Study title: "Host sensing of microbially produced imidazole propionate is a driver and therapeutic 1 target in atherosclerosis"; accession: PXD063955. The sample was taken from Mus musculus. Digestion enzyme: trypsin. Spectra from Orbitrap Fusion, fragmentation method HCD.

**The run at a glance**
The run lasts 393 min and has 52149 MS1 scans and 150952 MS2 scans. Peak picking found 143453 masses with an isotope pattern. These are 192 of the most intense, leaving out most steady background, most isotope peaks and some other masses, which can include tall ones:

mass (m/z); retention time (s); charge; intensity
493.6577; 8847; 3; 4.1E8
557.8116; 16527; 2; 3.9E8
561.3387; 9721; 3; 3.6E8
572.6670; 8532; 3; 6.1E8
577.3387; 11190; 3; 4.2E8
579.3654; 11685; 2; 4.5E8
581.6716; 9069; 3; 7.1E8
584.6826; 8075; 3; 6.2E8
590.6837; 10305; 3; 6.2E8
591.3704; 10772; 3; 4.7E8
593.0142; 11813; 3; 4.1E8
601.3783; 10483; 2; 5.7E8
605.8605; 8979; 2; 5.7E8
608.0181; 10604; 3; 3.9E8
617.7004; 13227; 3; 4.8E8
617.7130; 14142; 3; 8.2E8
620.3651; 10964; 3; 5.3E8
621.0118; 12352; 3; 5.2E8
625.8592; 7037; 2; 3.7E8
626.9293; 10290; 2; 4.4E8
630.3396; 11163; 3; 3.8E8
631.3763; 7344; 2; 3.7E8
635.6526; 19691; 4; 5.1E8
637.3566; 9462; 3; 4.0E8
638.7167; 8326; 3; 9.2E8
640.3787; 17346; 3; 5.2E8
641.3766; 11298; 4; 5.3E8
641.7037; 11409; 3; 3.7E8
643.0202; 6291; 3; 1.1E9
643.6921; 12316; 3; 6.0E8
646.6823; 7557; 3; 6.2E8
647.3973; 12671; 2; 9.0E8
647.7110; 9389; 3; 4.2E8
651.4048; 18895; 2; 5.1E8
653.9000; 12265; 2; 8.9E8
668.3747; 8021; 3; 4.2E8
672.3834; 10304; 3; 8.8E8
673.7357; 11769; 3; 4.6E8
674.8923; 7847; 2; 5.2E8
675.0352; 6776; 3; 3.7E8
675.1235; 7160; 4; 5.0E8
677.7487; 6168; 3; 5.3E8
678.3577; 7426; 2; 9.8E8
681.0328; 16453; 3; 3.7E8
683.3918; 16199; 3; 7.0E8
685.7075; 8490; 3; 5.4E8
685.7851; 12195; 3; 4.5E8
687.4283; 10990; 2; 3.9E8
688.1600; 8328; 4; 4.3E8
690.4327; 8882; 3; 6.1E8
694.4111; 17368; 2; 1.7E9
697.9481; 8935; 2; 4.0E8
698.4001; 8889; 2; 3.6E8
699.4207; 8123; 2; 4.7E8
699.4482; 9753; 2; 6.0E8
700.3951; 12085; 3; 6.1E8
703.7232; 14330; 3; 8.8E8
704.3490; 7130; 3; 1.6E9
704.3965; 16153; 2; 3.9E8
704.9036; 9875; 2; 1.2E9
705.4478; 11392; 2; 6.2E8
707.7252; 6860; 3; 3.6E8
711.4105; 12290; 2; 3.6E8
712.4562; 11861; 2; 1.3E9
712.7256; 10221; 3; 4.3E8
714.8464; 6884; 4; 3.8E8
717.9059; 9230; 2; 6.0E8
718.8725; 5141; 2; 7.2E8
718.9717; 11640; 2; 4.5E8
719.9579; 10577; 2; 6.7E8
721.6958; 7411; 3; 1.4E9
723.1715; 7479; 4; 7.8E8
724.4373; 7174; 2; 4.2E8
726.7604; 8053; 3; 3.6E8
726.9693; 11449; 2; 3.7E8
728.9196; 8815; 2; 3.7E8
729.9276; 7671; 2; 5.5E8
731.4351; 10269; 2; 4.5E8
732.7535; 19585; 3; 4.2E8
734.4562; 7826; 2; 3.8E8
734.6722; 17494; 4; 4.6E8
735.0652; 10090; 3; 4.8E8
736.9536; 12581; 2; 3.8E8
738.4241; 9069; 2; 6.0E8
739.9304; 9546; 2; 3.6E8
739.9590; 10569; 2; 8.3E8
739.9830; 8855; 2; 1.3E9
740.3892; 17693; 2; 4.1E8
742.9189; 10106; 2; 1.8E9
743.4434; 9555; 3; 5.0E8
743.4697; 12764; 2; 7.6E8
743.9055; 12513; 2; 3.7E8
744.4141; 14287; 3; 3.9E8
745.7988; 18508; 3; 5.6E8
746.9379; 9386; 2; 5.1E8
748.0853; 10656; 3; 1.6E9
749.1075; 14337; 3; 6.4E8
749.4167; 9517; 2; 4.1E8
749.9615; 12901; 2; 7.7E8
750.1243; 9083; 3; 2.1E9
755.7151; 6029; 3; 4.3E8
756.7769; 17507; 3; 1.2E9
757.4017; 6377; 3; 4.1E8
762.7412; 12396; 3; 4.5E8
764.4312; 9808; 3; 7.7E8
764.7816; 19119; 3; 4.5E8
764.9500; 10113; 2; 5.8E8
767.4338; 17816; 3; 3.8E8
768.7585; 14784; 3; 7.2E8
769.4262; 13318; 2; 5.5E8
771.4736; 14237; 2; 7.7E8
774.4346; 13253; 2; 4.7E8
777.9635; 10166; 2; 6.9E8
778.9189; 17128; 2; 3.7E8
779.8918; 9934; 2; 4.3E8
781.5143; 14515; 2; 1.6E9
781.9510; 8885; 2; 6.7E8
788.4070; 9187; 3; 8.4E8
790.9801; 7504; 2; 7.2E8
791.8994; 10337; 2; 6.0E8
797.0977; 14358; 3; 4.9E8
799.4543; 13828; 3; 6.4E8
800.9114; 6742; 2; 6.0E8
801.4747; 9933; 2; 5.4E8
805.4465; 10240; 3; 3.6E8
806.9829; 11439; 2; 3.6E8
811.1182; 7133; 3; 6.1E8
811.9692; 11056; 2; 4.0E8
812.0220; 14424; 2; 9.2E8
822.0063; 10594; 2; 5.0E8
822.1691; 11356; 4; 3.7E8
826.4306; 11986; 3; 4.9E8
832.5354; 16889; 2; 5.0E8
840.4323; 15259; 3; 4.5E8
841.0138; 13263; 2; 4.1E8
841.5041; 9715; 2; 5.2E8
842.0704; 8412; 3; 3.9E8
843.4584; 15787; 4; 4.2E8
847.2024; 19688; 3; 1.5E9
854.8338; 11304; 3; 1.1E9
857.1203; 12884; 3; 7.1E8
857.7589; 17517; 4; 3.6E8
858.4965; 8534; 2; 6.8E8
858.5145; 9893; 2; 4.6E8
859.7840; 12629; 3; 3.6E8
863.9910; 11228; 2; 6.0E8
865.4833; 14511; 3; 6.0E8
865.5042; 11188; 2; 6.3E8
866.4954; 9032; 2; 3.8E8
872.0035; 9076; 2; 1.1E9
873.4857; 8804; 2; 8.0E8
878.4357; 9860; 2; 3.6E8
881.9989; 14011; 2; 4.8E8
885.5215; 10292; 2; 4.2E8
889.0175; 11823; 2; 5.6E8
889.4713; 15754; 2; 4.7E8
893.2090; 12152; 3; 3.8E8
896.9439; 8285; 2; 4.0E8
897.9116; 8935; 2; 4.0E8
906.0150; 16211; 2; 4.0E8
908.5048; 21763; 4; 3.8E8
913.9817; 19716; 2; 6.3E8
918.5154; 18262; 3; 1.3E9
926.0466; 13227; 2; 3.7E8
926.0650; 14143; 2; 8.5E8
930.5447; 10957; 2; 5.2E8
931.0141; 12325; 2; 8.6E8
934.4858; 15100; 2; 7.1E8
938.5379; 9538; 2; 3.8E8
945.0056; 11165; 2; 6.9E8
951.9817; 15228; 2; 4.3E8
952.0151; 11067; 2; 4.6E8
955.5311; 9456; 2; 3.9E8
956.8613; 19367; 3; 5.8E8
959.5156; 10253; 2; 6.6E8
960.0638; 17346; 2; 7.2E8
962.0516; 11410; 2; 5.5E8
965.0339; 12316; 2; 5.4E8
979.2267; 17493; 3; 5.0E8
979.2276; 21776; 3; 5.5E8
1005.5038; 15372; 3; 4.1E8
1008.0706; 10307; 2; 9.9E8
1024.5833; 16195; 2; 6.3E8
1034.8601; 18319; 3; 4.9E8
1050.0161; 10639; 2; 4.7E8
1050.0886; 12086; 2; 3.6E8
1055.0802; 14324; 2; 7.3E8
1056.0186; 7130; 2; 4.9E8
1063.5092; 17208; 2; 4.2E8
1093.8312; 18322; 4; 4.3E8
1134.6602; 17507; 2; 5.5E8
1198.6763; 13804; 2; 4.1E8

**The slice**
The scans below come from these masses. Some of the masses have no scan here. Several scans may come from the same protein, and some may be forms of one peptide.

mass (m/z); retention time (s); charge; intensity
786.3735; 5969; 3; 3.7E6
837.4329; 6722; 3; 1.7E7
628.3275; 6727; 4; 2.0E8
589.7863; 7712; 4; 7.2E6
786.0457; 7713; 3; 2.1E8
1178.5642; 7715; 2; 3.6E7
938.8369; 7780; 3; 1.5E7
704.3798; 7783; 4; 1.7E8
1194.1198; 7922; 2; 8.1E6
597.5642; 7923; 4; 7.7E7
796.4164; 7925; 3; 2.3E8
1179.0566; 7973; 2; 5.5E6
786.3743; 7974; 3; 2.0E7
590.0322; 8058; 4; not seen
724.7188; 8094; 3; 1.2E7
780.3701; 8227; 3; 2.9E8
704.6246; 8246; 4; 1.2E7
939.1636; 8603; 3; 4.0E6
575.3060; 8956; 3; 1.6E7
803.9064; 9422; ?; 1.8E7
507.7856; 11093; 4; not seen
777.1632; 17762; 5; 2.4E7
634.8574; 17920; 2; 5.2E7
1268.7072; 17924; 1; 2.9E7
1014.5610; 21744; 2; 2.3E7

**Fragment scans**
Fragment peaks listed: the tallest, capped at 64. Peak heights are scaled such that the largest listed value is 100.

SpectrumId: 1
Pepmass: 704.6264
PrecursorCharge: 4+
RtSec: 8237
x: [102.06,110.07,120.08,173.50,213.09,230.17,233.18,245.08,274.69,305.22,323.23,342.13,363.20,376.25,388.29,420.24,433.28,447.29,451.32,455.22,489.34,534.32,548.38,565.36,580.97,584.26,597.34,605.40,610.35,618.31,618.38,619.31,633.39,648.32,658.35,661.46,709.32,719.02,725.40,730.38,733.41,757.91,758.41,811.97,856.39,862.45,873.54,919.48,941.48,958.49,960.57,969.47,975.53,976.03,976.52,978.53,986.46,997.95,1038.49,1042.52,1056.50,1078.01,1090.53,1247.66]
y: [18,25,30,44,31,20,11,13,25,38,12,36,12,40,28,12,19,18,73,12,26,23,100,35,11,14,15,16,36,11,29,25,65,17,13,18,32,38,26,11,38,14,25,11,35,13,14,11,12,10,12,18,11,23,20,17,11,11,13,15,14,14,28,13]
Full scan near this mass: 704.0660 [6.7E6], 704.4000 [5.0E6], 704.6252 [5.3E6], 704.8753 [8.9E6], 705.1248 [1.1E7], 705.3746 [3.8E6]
ID: [TMTpro]-N[Deamidated]EC[Carbamidomethyl]FLSHK[TMTpro]DDSPDLPK[TMTpro]
P(correct): 99%
Assigned peaks: y2 at 548.38 | y1 at 451.32 | cleaved tag at 305.22 | b13+++ at 719.02 | b4 at 856.39 | b3 at 709.32 | imm F at 120.08 | b10+++ at 619.31 | y2++ at 274.69 | imm H at 110.07 | imm E at 102.06 | y3 at 661.46 | b5 at 969.47 | b11+++ at 648.32 | b6 at 1056.50 | y5 at 873.54 | b13++ at 1078.01 | b6-H2O at 1038.49 | b1 at 420.24 | a5 at 941.48 | y6 at 960.57 | b9+++ at 580.97 | y9++ at 811.97

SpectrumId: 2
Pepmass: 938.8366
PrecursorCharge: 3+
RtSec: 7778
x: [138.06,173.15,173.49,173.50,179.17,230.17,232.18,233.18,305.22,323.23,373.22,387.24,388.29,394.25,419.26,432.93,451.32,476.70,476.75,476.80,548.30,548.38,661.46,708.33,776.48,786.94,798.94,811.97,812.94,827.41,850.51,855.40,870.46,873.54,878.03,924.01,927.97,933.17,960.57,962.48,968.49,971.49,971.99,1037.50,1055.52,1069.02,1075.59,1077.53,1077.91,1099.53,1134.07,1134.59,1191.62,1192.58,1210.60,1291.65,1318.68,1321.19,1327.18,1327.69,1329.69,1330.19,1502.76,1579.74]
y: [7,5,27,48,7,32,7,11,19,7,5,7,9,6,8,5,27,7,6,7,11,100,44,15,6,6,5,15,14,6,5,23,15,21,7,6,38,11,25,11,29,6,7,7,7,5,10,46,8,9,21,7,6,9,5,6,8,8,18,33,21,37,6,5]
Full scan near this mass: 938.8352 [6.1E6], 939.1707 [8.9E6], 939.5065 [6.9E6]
Relative to scan 1, this peptide measures about 0.99 Da lighter. The peaks in common include that scan's y1, y2, y3, y5, y6 and y9++. Moved by the same mass: that scan's b1 to 419.26, b3 to 708.33, b4 to 855.40, b5 to 968.49, b6 to 1055.52.
ID: [TMTpro]-NEC[Carbamidomethyl]FLSHK[TMTpro]DDSPDLPK[TMTpro]
P(correct): 99%
Assigned peaks: y2 at 548.38 | b13++ at 1077.53 | y3 at 661.46 | b10++ at 927.97 | b5 at 968.49 | y1 at 451.32 | y6 at 960.57 | b4 at 855.40 | y5 at 873.54 | b14++ at 1134.07 | cleaved tag at 305.22 | b3 at 708.33 | y9++ at 811.97 | b9++ at 870.46 | b8++ at 812.94 | precursor-NH3+++ at 933.17 | b2 at 548.30 | b11-H2O++ at 962.48 | y7 at 1075.59 | b7 at 1192.58 | b1 at 419.26 | b11++ M+1 at 971.99 | b6-H2O at 1037.50 | b6 at 1055.52 | a4 at 827.41 | y4 at 776.48 | y11++ at 924.01 | b11++ at 971.49 | b13-NH3++ at 1069.02

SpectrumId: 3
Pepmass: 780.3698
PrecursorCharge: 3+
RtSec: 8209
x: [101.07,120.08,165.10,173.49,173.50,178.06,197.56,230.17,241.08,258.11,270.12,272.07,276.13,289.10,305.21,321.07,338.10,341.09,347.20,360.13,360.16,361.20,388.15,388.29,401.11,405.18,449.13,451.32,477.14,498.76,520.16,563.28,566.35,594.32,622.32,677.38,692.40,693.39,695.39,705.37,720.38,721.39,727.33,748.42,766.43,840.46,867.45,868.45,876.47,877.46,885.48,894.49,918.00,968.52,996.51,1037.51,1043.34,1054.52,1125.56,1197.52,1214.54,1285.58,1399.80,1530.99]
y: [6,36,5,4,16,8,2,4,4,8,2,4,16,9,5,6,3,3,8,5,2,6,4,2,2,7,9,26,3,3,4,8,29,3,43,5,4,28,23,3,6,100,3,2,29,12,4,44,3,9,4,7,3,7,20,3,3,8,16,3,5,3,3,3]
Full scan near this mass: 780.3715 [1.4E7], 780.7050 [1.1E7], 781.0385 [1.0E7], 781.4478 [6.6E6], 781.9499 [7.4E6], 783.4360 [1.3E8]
ID: [TMTpro]-YN[Ammonia-loss]GVFQEC[Carbamidomethyl]C[Carbamidomethyl]QAEDK[TMTpro]
P(correct): 70%
Assigned peaks: b4 at 721.39 | b5 at 868.45 | b3 at 622.32 | imm F at 120.08 | y2 at 566.35 | y4 at 766.43 | a4 at 693.39 | y1 at 451.32 | y3 at 695.39 | b6 at 996.51 | b7 at 1125.56 | FQ internal at 276.13 | a5 at 840.46 | C[Carbamidomethyl]Q internal at 289.10 | C[Carbamidomethyl]C[Carbamidomethyl]Q internal at 449.13 | y5-NH3 at 877.46 | QE internal at 258.11 | y6 at 1054.52 | FQE internal at 405.18 | a6 at 968.52 | y5 at 894.49 | C[Carbamidomethyl]C[Carbamidomethyl] internal at 321.07 | imm Q at 101.07 | cleaved tag at 305.21 | C[Carbamidomethyl]QA internal at 360.13 | y3-H2O at 677.38 | y7 at 1214.54 | C[Carbamidomethyl]C[Carbamidomethyl]QA internal at 520.16 | y9-H2O++ at 727.33 | b8 at 1285.58 | y7-NH3 at 1197.52 | a3 at 594.32 | y5-H2O at 876.47 | y4-H2O at 748.42

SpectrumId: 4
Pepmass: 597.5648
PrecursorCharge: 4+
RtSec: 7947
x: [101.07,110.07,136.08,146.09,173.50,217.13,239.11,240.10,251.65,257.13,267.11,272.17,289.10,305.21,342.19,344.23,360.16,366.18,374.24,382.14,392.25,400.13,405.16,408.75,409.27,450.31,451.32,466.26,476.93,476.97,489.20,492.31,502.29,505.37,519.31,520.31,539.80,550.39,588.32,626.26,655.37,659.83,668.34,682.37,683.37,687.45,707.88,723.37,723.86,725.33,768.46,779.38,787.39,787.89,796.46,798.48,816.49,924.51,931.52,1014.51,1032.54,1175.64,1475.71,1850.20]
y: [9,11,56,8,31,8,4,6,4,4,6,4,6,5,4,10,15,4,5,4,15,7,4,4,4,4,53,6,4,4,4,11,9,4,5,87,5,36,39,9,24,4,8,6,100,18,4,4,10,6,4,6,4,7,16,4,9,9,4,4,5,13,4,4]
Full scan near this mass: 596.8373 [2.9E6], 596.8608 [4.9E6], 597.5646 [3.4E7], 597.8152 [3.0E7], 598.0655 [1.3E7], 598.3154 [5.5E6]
ID: [TMTpro]-SQYLQQC[Carbamidomethyl]PFDEHVK[TMTpro]
P(correct): 99%
Assigned peaks: b3 at 683.37 | b2 at 520.31 | imm Y at 136.08 | y1 at 451.32 | y7++ at 588.32 | y2 at 550.39 | a3 at 655.37 | y3 at 687.45 | b4 at 796.46 | b1 at 392.25 | PFD internal at 360.16 | y7 at 1175.64 | a2 at 492.31 | imm H at 110.07 | y3++ at 344.23 | y9-NH3++ at 723.86 | b2-H2O at 502.29 | PFDEH internal at 626.26 | b5 at 924.51 | y4 at 816.49 | imm Q at 101.07 | y8++ at 668.34 | y10-NH3++ at 787.89 | y5++ at 466.26 | QC[Carbamidomethyl] internal at 289.10 | EH internal at 267.11 | PFDEHV internal at 725.33 | y6++ at 539.80 | cleaved tag at 305.21 | DEH internal at 382.14 | y10-H2O++ at 787.39 | y9-H2O++ at 723.37 | QQ internal at 257.13 | y5 at 931.52 | EHV internal at 366.18 | a4 at 768.46 | PFDE internal at 489.20 | C[Carbamidomethyl]PF internal at 405.16 | y4-H2O at 798.48 | y4++ at 408.75 | EH-CO internal at 239.11

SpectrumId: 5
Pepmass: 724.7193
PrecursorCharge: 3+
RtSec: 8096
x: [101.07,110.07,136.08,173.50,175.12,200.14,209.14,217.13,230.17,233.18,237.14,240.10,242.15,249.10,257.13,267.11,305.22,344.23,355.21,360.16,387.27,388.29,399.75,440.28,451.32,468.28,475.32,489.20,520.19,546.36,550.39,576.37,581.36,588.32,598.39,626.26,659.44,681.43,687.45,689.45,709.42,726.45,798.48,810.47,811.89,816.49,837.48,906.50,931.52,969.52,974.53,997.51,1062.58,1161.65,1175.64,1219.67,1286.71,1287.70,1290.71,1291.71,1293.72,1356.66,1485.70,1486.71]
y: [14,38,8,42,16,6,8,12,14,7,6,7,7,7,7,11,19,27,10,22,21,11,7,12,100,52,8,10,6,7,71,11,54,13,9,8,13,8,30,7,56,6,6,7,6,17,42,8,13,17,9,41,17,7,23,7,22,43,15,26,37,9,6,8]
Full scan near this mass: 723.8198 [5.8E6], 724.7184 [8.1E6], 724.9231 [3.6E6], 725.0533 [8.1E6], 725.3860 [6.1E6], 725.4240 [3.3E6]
Against scan 4, the neutral mass is about 215.09 Da lighter. Recurring here: that scan's y1, y2, y3, y3++, y4, y5, y7 and y7++. Shifted by that mass: scan 4's b3 to 468.28 (b1 here), b4 to 581.36 (b2 here), b5 to 709.42 (b3 here).
ID: [TMTpro]-YLQQC[Carbamidomethyl]PFDEHVK[TMTpro]
P(correct): 99%
Assigned peaks: y1 at 451.32 | y2 at 550.39 | b3 at 709.42 | b2 at 581.36 | b1 at 468.28 | b4 at 837.48 | b5 at 997.51 | imm H at 110.07 | y3 at 687.45 | y3++ at 344.23 | y7 at 1175.64 | PFD internal at 360.16 | cleaved tag at 305.22 | a5 at 969.52 | y4 at 816.49 | imm Q at 101.07 | y5 at 931.52 | y7++ at 588.32 | a1 at 440.28 | EH internal at 267.11 | PFDE internal at 489.20 | b8 at 1356.66 | imm Y at 136.08 | a3 at 681.43 | HV-CO internal at 209.14 | PFDEH internal at 626.26 | b9 M+1 at 1486.71 | EH-H2O internal at 249.10 | QQ internal at 257.13 | LQ internal at 242.15 | y4-H2O++ at 399.75 | b9 at 1485.70 | y4-H2O at 798.48 | HV internal at 237.14 | C[Carbamidomethyl]PFD internal at 520.19 | b10++ at 811.89

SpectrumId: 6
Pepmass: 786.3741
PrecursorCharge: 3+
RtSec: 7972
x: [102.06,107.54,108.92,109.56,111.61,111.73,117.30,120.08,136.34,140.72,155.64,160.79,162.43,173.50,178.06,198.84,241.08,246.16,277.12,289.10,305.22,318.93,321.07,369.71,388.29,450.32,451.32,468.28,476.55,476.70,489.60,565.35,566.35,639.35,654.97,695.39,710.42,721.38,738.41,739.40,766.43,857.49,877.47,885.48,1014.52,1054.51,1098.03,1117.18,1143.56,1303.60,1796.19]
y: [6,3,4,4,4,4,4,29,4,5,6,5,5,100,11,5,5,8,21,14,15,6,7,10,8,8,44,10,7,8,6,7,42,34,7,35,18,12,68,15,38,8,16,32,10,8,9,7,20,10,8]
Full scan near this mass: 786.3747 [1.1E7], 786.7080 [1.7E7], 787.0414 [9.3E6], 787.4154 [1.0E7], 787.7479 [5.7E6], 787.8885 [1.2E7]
ID: [TMTpro]-YNGVFQ[Deamidated]EC[Carbamidomethyl]C[Carbamidomethyl]QAEDK[TMTpro]
P(correct): 99%
Assigned peaks: b4 at 738.41 | y1 at 451.32 | y2 at 566.35 | y4 at 766.43 | y3 at 695.39 | b3 at 639.35 | b5 at 885.48 | imm F at 120.08 | FQ[Deamidated] internal at 277.12 | b7 at 1143.56 | a4 at 710.42 | y5-NH3 at 877.47 | cleaved tag at 305.22 | C[Carbamidomethyl]Q internal at 289.10 | b1 at 468.28 | b6 at 1014.52 | b8 at 1303.60 | a5 at 857.49 | y6 at 1054.51 | C[Carbamidomethyl]C[Carbamidomethyl] internal at 321.07 | imm E at 102.06

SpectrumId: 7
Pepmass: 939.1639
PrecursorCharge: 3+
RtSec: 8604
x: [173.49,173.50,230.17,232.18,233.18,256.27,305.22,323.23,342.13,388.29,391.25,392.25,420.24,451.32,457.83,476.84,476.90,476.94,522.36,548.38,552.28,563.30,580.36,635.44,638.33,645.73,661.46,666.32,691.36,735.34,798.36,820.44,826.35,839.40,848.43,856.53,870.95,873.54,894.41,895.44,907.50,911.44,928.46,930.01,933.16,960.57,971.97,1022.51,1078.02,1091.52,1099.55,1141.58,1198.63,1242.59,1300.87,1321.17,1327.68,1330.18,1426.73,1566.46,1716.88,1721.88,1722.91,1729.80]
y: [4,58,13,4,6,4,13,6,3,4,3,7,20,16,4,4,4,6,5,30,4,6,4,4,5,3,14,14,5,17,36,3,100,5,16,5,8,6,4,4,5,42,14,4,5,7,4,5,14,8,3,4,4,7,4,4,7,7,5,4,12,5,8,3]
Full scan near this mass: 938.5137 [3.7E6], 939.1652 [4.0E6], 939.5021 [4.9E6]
The same neutral mass as scan 1, at another charge, but 6 min later. Recurring here: scan 1's b1, b13++, y1, y2, y3, y5 and y6.
ID: [TMTpro]-N[Deamidated]EC[Carbamidomethyl]FLSHK[TMTpro]DDSPDLPK[TMTpro]
P(correct): 90%
Assigned peaks: y2 at 548.38 | b1 at 420.24 | y1 at 451.32 | b10++ at 928.46 | y3 at 661.46 | b13++ at 1078.02 | cleaved tag at 305.22 | b9++ at 870.95 | y6 at 960.57 | a1 at 392.25 | y5 at 873.54 | precursor-H2O+++ at 933.16 | y15++ at 1198.63

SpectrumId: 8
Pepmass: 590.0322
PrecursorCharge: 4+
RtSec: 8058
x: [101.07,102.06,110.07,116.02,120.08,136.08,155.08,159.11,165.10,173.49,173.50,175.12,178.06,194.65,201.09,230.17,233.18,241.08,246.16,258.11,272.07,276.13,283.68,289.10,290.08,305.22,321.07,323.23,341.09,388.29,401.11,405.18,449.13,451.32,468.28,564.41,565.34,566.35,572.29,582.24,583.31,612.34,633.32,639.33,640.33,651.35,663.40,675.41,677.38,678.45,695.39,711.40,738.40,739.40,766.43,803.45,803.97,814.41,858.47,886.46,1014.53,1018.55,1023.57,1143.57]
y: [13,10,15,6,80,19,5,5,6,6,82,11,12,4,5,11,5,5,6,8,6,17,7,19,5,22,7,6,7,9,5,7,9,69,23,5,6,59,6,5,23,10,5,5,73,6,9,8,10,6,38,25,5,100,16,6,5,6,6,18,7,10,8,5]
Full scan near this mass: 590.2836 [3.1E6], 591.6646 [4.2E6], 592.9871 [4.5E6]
Same neutral mass as scan 6, at another charge. A modification may sit on another residue here, which would move the fragments between the two sites. Recurring here: scan 6's b1, b6, b7, y1, y2, y3 and y4.
ID: [TMTpro]-YN[Deamidated]GVFQEC[Carbamidomethyl]C[Carbamidomethyl]QAEDK[TMTpro]
P(correct): 99%
Assigned peaks: b4 at 739.40 | imm F at 120.08 | b3 at 640.33 | y1 at 451.32 | y2 at 566.35 | y3 at 695.39 | a4 at 711.40 | b1 at 468.28 | b2 at 583.31 | cleaved tag at 305.22 | imm Y at 136.08 | C[Carbamidomethyl]Q internal at 289.10 | b5 at 886.46 | FQ internal at 276.13 | y4 at 766.43 | imm Q at 101.07 | imm E at 102.06 | y3-H2O at 677.38 | a3 at 612.34 | C[Carbamidomethyl]C[Carbamidomethyl]Q internal at 449.13 | QE internal at 258.11 | FQE internal at 405.18 | y2++ at 283.68 | C[Carbamidomethyl]C[Carbamidomethyl] internal at 321.07 | b6 at 1014.53 | EC[Carbamidomethyl]-H2O internal at 272.07 | a5 at 858.47 | b7 at 1143.57 | AE internal at 201.09 | EC[Carbamidomethyl] internal at 290.08

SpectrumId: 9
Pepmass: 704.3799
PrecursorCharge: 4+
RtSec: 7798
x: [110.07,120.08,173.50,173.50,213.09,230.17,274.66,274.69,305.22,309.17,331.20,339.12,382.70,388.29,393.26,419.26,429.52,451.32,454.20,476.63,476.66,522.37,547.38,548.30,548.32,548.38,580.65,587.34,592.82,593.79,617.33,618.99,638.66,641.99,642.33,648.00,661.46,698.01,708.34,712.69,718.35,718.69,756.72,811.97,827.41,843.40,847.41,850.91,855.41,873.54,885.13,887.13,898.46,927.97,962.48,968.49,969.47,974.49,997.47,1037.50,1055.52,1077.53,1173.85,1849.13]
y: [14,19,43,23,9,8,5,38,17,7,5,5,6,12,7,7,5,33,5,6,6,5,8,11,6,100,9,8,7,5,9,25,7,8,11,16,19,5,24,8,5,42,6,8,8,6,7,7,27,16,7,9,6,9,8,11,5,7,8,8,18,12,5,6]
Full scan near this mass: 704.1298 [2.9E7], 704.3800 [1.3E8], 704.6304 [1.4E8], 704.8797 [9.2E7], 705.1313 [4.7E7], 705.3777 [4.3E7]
Same neutral mass as scan 2, at another charge and at about the same time. Shared peaks include scan 2's b6, b10++, b13++, y1, y2, y3, y5 and y9++.
ID: [TMTpro]-NEC[Carbamidomethyl]FLSHK[TMTpro]DDSPDLPK[TMTpro]
P(correct): 99%
Assigned peaks: y2 at 548.38 | b13+++ at 718.69 | y2++ at 274.69 | y1 at 451.32 | b4 at 855.41 | b10+++ at 618.99 | b3 at 708.34 | imm F at 120.08 | y3 at 661.46 | b6 at 1055.52 | cleaved tag at 305.22 | y5 at 873.54 | b11+++ at 648.00 | imm H at 110.07 | b13++ at 1077.53 | b2 at 548.30 | b5 at 968.49 | b9+++ at 580.65 | b10++ at 927.97 | PD internal at 213.09 | a4 at 827.41 | y9++ at 811.97 | b11-H2O++ at 962.48 | b6-H2O at 1037.50 | y10+++ at 587.34 | b1 at 419.26

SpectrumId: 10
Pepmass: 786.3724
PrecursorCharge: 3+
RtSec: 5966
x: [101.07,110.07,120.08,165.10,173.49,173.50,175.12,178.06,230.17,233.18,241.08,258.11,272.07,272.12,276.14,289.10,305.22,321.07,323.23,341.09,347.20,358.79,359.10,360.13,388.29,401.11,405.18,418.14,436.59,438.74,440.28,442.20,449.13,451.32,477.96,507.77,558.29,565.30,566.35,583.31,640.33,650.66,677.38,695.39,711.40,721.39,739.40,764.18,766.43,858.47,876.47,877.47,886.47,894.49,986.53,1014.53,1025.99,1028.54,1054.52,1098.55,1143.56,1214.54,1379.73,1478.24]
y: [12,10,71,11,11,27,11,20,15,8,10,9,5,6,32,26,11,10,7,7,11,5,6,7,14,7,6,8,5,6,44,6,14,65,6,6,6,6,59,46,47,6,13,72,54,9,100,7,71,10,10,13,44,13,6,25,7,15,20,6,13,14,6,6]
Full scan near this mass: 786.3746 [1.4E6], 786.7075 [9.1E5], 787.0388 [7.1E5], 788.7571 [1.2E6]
Same neutral mass as scan 8, in a different charge state, but 35 min earlier. The peaks in common include that scan's b4, b5, b6, b7, y1, y2, y3 and y4.
ID: [TMTpro]-YN[Deamidated]GVFQEC[Carbamidomethyl]C[Carbamidomethyl]QAEDK[TMTpro]
P(correct): 98%
Assigned peaks: b4 at 739.40 | y3 at 695.39 | imm F at 120.08 | y4 at 766.43 | y1 at 451.32 | y2 at 566.35 | a4 at 711.40 | b3 at 640.33 | b2 at 583.31 | a1 at 440.28 | b5 at 886.47 | FQ internal at 276.14 | C[Carbamidomethyl]Q internal at 289.10 | b6 at 1014.53 | y6 at 1054.52 | C[Carbamidomethyl]C[Carbamidomethyl]Q internal at 449.13 | y7 at 1214.54 | y5-NH3 at 877.47 | y3-H2O at 677.38 | y5 at 894.49 | b7 at 1143.56 | imm Q at 101.07 | cleaved tag at 305.22 | y5-H2O at 876.47 | C[Carbamidomethyl]C[Carbamidomethyl] internal at 321.07 | a5 at 858.47 | QE internal at 258.11 | b4-H2O at 721.39 | QEC[Carbamidomethyl] internal at 418.14 | C[Carbamidomethyl]QA internal at 360.13 | FQE internal at 405.18 | y5-H2O++ at 438.74 | a6 at 986.53 | N[Deamidated]GV internal at 272.12 | b2-H2O at 565.30

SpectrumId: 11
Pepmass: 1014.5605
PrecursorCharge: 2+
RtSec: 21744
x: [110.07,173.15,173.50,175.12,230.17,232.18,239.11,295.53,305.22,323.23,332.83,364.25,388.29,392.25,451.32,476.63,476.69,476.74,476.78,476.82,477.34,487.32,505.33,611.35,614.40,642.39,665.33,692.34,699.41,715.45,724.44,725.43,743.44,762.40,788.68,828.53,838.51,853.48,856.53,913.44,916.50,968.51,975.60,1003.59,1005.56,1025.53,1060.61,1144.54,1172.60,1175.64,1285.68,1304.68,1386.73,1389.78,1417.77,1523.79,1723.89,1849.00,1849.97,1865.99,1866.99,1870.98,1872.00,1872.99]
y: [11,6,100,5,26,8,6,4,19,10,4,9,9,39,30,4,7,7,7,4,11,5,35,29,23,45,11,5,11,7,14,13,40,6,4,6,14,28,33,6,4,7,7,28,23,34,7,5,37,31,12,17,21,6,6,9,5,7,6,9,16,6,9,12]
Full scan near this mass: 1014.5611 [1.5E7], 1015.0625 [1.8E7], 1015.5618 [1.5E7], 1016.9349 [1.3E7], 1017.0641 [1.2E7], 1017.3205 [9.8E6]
ID: [TMTpro]-SLHTLFGDELC[Carbamidomethyl]K[TMTpro]
P(correct): 99%
Assigned peaks: b3 at 642.39 | b4 at 743.44 | b1 at 392.25 | y7 at 1172.60 | b2 at 505.33 | y6 at 1025.53 | b5 at 856.53 | b8 at 1175.64 | y1 at 451.32 | y2 at 611.35 | b6 at 1003.59 | y4 at 853.48 | precursor-H2O++ at 1005.56 | a3 at 614.40 | y9 at 1386.73 | cleaved tag at 305.22 | b9 at 1304.68 | b5-H2O at 838.51 | y3 at 724.44 | b4-H2O at 725.43 | y8 at 1285.68 | a2 at 477.34 | imm H at 110.07 | y10 at 1523.79 | a1 at 364.25 | b7 at 1060.61 | y5 at 968.51 | a4 at 715.45 | a6 at 975.60 | a5 at 828.53 | b10 at 1417.77 | a10 at 1389.78 | HT internal at 239.11 | y10++ at 762.40 | b2-H2O at 487.32

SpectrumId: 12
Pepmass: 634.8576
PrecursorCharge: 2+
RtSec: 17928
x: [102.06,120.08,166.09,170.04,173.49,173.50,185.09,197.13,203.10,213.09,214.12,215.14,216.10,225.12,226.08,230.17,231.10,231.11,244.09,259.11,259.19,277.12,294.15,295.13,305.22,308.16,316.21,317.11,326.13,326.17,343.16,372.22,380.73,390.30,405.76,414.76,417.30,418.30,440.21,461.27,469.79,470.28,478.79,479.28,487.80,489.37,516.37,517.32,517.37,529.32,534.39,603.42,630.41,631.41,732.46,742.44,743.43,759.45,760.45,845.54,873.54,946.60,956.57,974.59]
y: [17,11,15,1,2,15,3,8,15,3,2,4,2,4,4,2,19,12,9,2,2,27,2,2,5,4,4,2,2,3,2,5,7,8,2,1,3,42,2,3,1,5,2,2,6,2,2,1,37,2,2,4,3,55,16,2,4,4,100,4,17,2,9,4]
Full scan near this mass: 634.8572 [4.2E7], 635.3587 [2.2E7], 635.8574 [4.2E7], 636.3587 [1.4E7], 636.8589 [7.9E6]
ID: [TMTpro]-LVNELTEF
P(correct): 99%
Assigned peaks: b4 at 760.45 | b3 at 631.41 | b1 at 418.30 | b2 at 517.37 | y2-H2O at 277.12 | TE internal at 231.10 | imm E at 102.06 | b5 at 873.54 | a4 at 732.46 | TE-CO internal at 203.10 | y1 at 166.09 | imm F at 120.08 | b6-H2O at 956.57 | NE internal at 244.09 | LT-H2O internal at 197.13 | a1 at 390.30 | cleaved tag at 305.22 | a5 at 845.54 | b6 at 974.59 | LT internal at 215.14 | NE-H2O internal at 226.08 | a3 at 603.42 | b4-NH3 at 743.43 | TE-H2O internal at 213.09 | a6 at 946.60 | VN internal at 214.12 | y2 at 295.13 | a2 at 489.37 | VNE internal at 343.16 | b4-H2O at 742.44 | NE-CO internal at 216.10

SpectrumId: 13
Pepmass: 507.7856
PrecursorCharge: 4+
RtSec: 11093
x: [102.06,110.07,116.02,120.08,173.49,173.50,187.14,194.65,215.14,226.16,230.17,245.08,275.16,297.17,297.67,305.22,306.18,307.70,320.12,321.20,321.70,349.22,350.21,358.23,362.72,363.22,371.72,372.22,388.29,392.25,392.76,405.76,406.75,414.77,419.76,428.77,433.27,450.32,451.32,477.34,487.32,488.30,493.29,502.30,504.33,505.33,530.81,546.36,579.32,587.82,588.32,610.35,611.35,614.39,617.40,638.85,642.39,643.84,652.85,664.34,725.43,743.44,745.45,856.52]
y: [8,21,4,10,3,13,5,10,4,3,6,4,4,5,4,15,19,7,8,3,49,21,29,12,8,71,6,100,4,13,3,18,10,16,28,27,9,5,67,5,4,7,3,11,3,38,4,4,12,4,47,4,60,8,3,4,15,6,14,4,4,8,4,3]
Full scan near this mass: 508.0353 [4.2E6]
Same neutral mass as scan 11, in a different charge state, but 178 min earlier. Shared peaks include scan 11's b1, b2, b3, b4, b5, y1 and y2.
ID: [TMTpro]-SLHTLFGDELC[Carbamidomethyl]K[TMTpro]
P(correct): 99%
Assigned peaks: b4++ at 372.22 | b4-H2O++ at 363.22 | y1 at 451.32 | y2 at 611.35 | b3++ at 321.70 | b8++ at 588.32 | b2 at 505.33 | b5-H2O++ at 419.76 | b5++ at 428.77 | imm H at 110.07 | y2++ at 306.18 | b3 at 642.39 | cleaved tag at 305.22 | b9++ at 652.85 | b1 at 392.25 | b8-H2O++ at 579.32 | b6++ at 502.30 | imm F at 120.08 | FGD internal at 320.12 | imm E at 102.06 | b4 at 743.44 | a3 at 614.39 | b9-H2O++ at 643.84 | TL-CO internal at 187.14 | a2 at 477.34 | b7++ at 530.81 | b2-H2O at 487.32 | b4-H2O at 725.43 | y2-NH3++ at 297.67 | TL internal at 215.14 | DE internal at 245.08 | y1++ at 226.16 | b5 at 856.52 | b6-H2O++ at 493.29

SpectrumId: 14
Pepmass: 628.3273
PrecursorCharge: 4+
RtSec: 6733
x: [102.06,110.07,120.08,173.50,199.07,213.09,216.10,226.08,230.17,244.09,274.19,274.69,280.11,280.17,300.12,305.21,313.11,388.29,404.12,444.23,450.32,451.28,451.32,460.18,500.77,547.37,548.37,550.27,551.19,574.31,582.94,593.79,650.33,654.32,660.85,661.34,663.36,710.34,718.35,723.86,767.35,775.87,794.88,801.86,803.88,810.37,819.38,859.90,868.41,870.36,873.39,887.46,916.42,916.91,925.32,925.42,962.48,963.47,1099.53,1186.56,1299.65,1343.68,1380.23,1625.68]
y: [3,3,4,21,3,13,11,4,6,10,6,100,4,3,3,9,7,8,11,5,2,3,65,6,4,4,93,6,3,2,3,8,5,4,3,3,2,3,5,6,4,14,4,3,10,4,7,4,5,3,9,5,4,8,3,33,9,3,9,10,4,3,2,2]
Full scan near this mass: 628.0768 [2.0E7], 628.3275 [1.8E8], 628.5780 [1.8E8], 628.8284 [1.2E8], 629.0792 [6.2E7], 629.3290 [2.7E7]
Against scan 2, the neutral mass is about 304.21 Da lighter. The peaks in common include scan 2's y1 and y2. Moved by the same mass, divided by the ion's charge: that scan's b2 to 244.09, b3 to 404.12, b4 to 551.19, b8++ to 660.85, b9++ to 718.35.
ID: NEC[Carbamidomethyl]FLSHK[TMTpro]DDSPDLPK[TMTpro]
P(correct): 99%
Assigned peaks: y2++ at 274.69 | y2 at 548.37 | y1 at 451.32 | b13++ at 925.42 | b10++ at 775.87 | PD internal at 213.09 | b3 at 404.12 | a2 at 216.10 | b2 at 244.09 | cleaved tag at 305.21 | b13-NH3++ at 916.91 | b11++ at 819.38 | b9++ at 718.35 | imm F at 120.08 | b11-H2O++ at 810.37 | b2-H2O at 226.08 | b10-NH3++ at 767.35 | b13-H2O++ at 916.42 | b8++ at 660.85 | b7-H2O at 870.36 | b4 at 551.19 | imm E at 102.06 | imm H at 110.07 | DSP internal at 300.12 | K[TMTpro]DD internal at 663.36

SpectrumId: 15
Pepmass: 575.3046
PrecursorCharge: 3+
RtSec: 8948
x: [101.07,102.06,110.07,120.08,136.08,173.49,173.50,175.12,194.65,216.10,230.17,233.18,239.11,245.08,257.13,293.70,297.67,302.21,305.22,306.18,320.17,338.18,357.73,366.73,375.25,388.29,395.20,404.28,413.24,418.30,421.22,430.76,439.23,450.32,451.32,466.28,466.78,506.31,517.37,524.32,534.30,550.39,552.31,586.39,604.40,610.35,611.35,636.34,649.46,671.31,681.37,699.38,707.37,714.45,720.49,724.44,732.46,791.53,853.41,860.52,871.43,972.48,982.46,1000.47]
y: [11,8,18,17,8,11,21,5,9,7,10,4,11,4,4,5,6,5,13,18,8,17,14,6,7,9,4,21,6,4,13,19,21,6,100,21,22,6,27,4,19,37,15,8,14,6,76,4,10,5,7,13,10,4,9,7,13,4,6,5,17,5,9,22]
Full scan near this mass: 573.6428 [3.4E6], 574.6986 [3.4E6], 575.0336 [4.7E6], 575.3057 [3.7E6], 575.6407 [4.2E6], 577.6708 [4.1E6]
Against scan 11, this peptide measures about 304.21 Da lighter. Shared peaks include that scan's y1, y2 and y3. Moved by the same mass: that scan's b3 to 338.18, b4 to 439.23, b5 to 552.31, b6 to 699.38, b8 to 871.43.
ID: SLHTLFGDELC[Carbamidomethyl]K[TMTpro]
P(correct): 99%
Assigned peaks: y1 at 451.32 | y2 at 611.35 | b9 at 1000.47 | b4 at 439.23 | b5-H2O at 534.30 | y2++ at 306.18 | imm H at 110.07 | b8 at 871.43 | imm F at 120.08 | b3 at 338.18 | b5 at 552.31 | cleaved tag at 305.22 | b4-H2O at 421.22 | b6 at 699.38 | HT internal at 239.11 | b9-H2O at 982.46 | imm E at 102.06 | b3-H2O at 320.17 | b6-H2O at 681.37 | y3 at 724.44 | y2-NH3++ at 297.67 | a9 at 972.48 | a5 at 524.32 | DE internal at 245.08

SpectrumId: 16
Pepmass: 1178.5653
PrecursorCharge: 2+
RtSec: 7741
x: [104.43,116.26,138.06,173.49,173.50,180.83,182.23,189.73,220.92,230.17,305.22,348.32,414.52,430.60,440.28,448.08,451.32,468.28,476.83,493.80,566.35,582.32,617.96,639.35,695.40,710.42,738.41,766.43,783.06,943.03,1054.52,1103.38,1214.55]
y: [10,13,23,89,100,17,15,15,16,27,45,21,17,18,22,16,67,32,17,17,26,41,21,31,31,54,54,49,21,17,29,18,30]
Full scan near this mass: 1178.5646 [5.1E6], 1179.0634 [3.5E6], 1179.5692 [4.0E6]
Against scan 10, this peptide measures about 0.98 Da lighter. Recurring here: that scan's y1, y2, y3, y4, y6 and y7. Shifted by that mass: that scan's b2 to 582.32, b3 to 639.35, b4 to 738.41.
ID: [TMTpro]-YNGVFQEC[Carbamidomethyl]C[Carbamidomethyl]QAEDK[TMTpro]
P(correct): 99%
Assigned peaks: y1 at 451.32 | b4 at 738.41 | a4 at 710.42 | y4 at 766.43 | cleaved tag at 305.22 | b2 at 582.32 | b1 at 468.28 | b3 at 639.35 | y3 at 695.40 | y7 at 1214.55 | y6 at 1054.52 | y2 at 566.35 | a1 at 440.28

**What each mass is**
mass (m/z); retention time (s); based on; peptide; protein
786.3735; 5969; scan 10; [TMTpro]-YN[Deamidated]GVFQEC[Carbamidomethyl]C[Carbamidomethyl]QAEDK[TMTpro]; ALB of Bos taurus, a contaminant
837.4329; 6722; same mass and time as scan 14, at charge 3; NEC[Carbamidomethyl]FLSHK[TMTpro]DDSPDLPK[TMTpro]; ALB of Bos taurus, a contaminant
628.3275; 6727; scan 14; NEC[Carbamidomethyl]FLSHK[TMTpro]DDSPDLPK[TMTpro]; ALB of Bos taurus, a contaminant
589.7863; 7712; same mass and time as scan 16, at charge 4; [TMTpro]-YNGVFQEC[Carbamidomethyl]C[Carbamidomethyl]QAEDK[TMTpro]; ALB of Bos taurus, a contaminant
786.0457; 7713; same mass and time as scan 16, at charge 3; [TMTpro]-YNGVFQEC[Carbamidomethyl]C[Carbamidomethyl]QAEDK[TMTpro]; ALB of Bos taurus, a contaminant
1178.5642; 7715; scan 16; [TMTpro]-YNGVFQEC[Carbamidomethyl]C[Carbamidomethyl]QAEDK[TMTpro]; ALB of Bos taurus, a contaminant
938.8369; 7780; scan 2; [TMTpro]-NEC[Carbamidomethyl]FLSHK[TMTpro]DDSPDLPK[TMTpro]; ALB of Bos taurus, a contaminant
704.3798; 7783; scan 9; [TMTpro]-NEC[Carbamidomethyl]FLSHK[TMTpro]DDSPDLPK[TMTpro]; ALB of Bos taurus, a contaminant
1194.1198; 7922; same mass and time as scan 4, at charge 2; [TMTpro]-SQYLQQC[Carbamidomethyl]PFDEHVK[TMTpro]; ALB of Bos taurus, a contaminant
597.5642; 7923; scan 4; [TMTpro]-SQYLQQC[Carbamidomethyl]PFDEHVK[TMTpro]; ALB of Bos taurus, a contaminant
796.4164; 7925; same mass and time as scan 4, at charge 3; [TMTpro]-SQYLQQC[Carbamidomethyl]PFDEHVK[TMTpro]; ALB of Bos taurus, a contaminant
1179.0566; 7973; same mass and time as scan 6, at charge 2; [TMTpro]-YNGVFQ[Deamidated]EC[Carbamidomethyl]C[Carbamidomethyl]QAEDK[TMTpro]; ALB of Bos taurus, a contaminant
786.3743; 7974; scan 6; [TMTpro]-YNGVFQ[Deamidated]EC[Carbamidomethyl]C[Carbamidomethyl]QAEDK[TMTpro]; ALB of Bos taurus, a contaminant
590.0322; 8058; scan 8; [TMTpro]-YN[Deamidated]GVFQEC[Carbamidomethyl]C[Carbamidomethyl]QAEDK[TMTpro]; ALB of Bos taurus, a contaminant
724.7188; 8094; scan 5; [TMTpro]-YLQQC[Carbamidomethyl]PFDEHVK[TMTpro]; ALB of Bos taurus, a contaminant
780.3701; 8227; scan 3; [TMTpro]-YN[Ammonia-loss]GVFQEC[Carbamidomethyl]C[Carbamidomethyl]QAEDK[TMTpro] (uncertain); ALB of Bos taurus, a contaminant, if the peptide is right
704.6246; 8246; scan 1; [TMTpro]-N[Deamidated]EC[Carbamidomethyl]FLSHK[TMTpro]DDSPDLPK[TMTpro]; ALB of Bos taurus, a contaminant
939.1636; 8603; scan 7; [TMTpro]-N[Deamidated]EC[Carbamidomethyl]FLSHK[TMTpro]DDSPDLPK[TMTpro]; ALB of Bos taurus, a contaminant
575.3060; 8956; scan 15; SLHTLFGDELC[Carbamidomethyl]K[TMTpro]; ALB of Bos taurus, a contaminant
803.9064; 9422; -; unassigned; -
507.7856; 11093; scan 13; [TMTpro]-SLHTLFGDELC[Carbamidomethyl]K[TMTpro]; ALB of Bos taurus, a contaminant
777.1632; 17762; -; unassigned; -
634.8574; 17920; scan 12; [TMTpro]-LVNELTEF; ALB of Bos taurus, a contaminant
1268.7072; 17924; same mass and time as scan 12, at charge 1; [TMTpro]-LVNELTEF; ALB of Bos taurus, a contaminant
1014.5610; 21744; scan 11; [TMTpro]-SLHTLFGDELC[Carbamidomethyl]K[TMTpro]; ALB of Bos taurus, a contaminant

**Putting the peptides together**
- Scans 1, 2, 4, 5, 6, 7, 8, 9, 10, 11, 12, 13, 14, 15 and 16: 6 peptides of Albumin (ALB, P02769, Bos taurus), a common contaminant. These scans cover residues 52-73, 89-100, 123-138 and 184-197 of its 607 residues. Scan 3 may belong here too.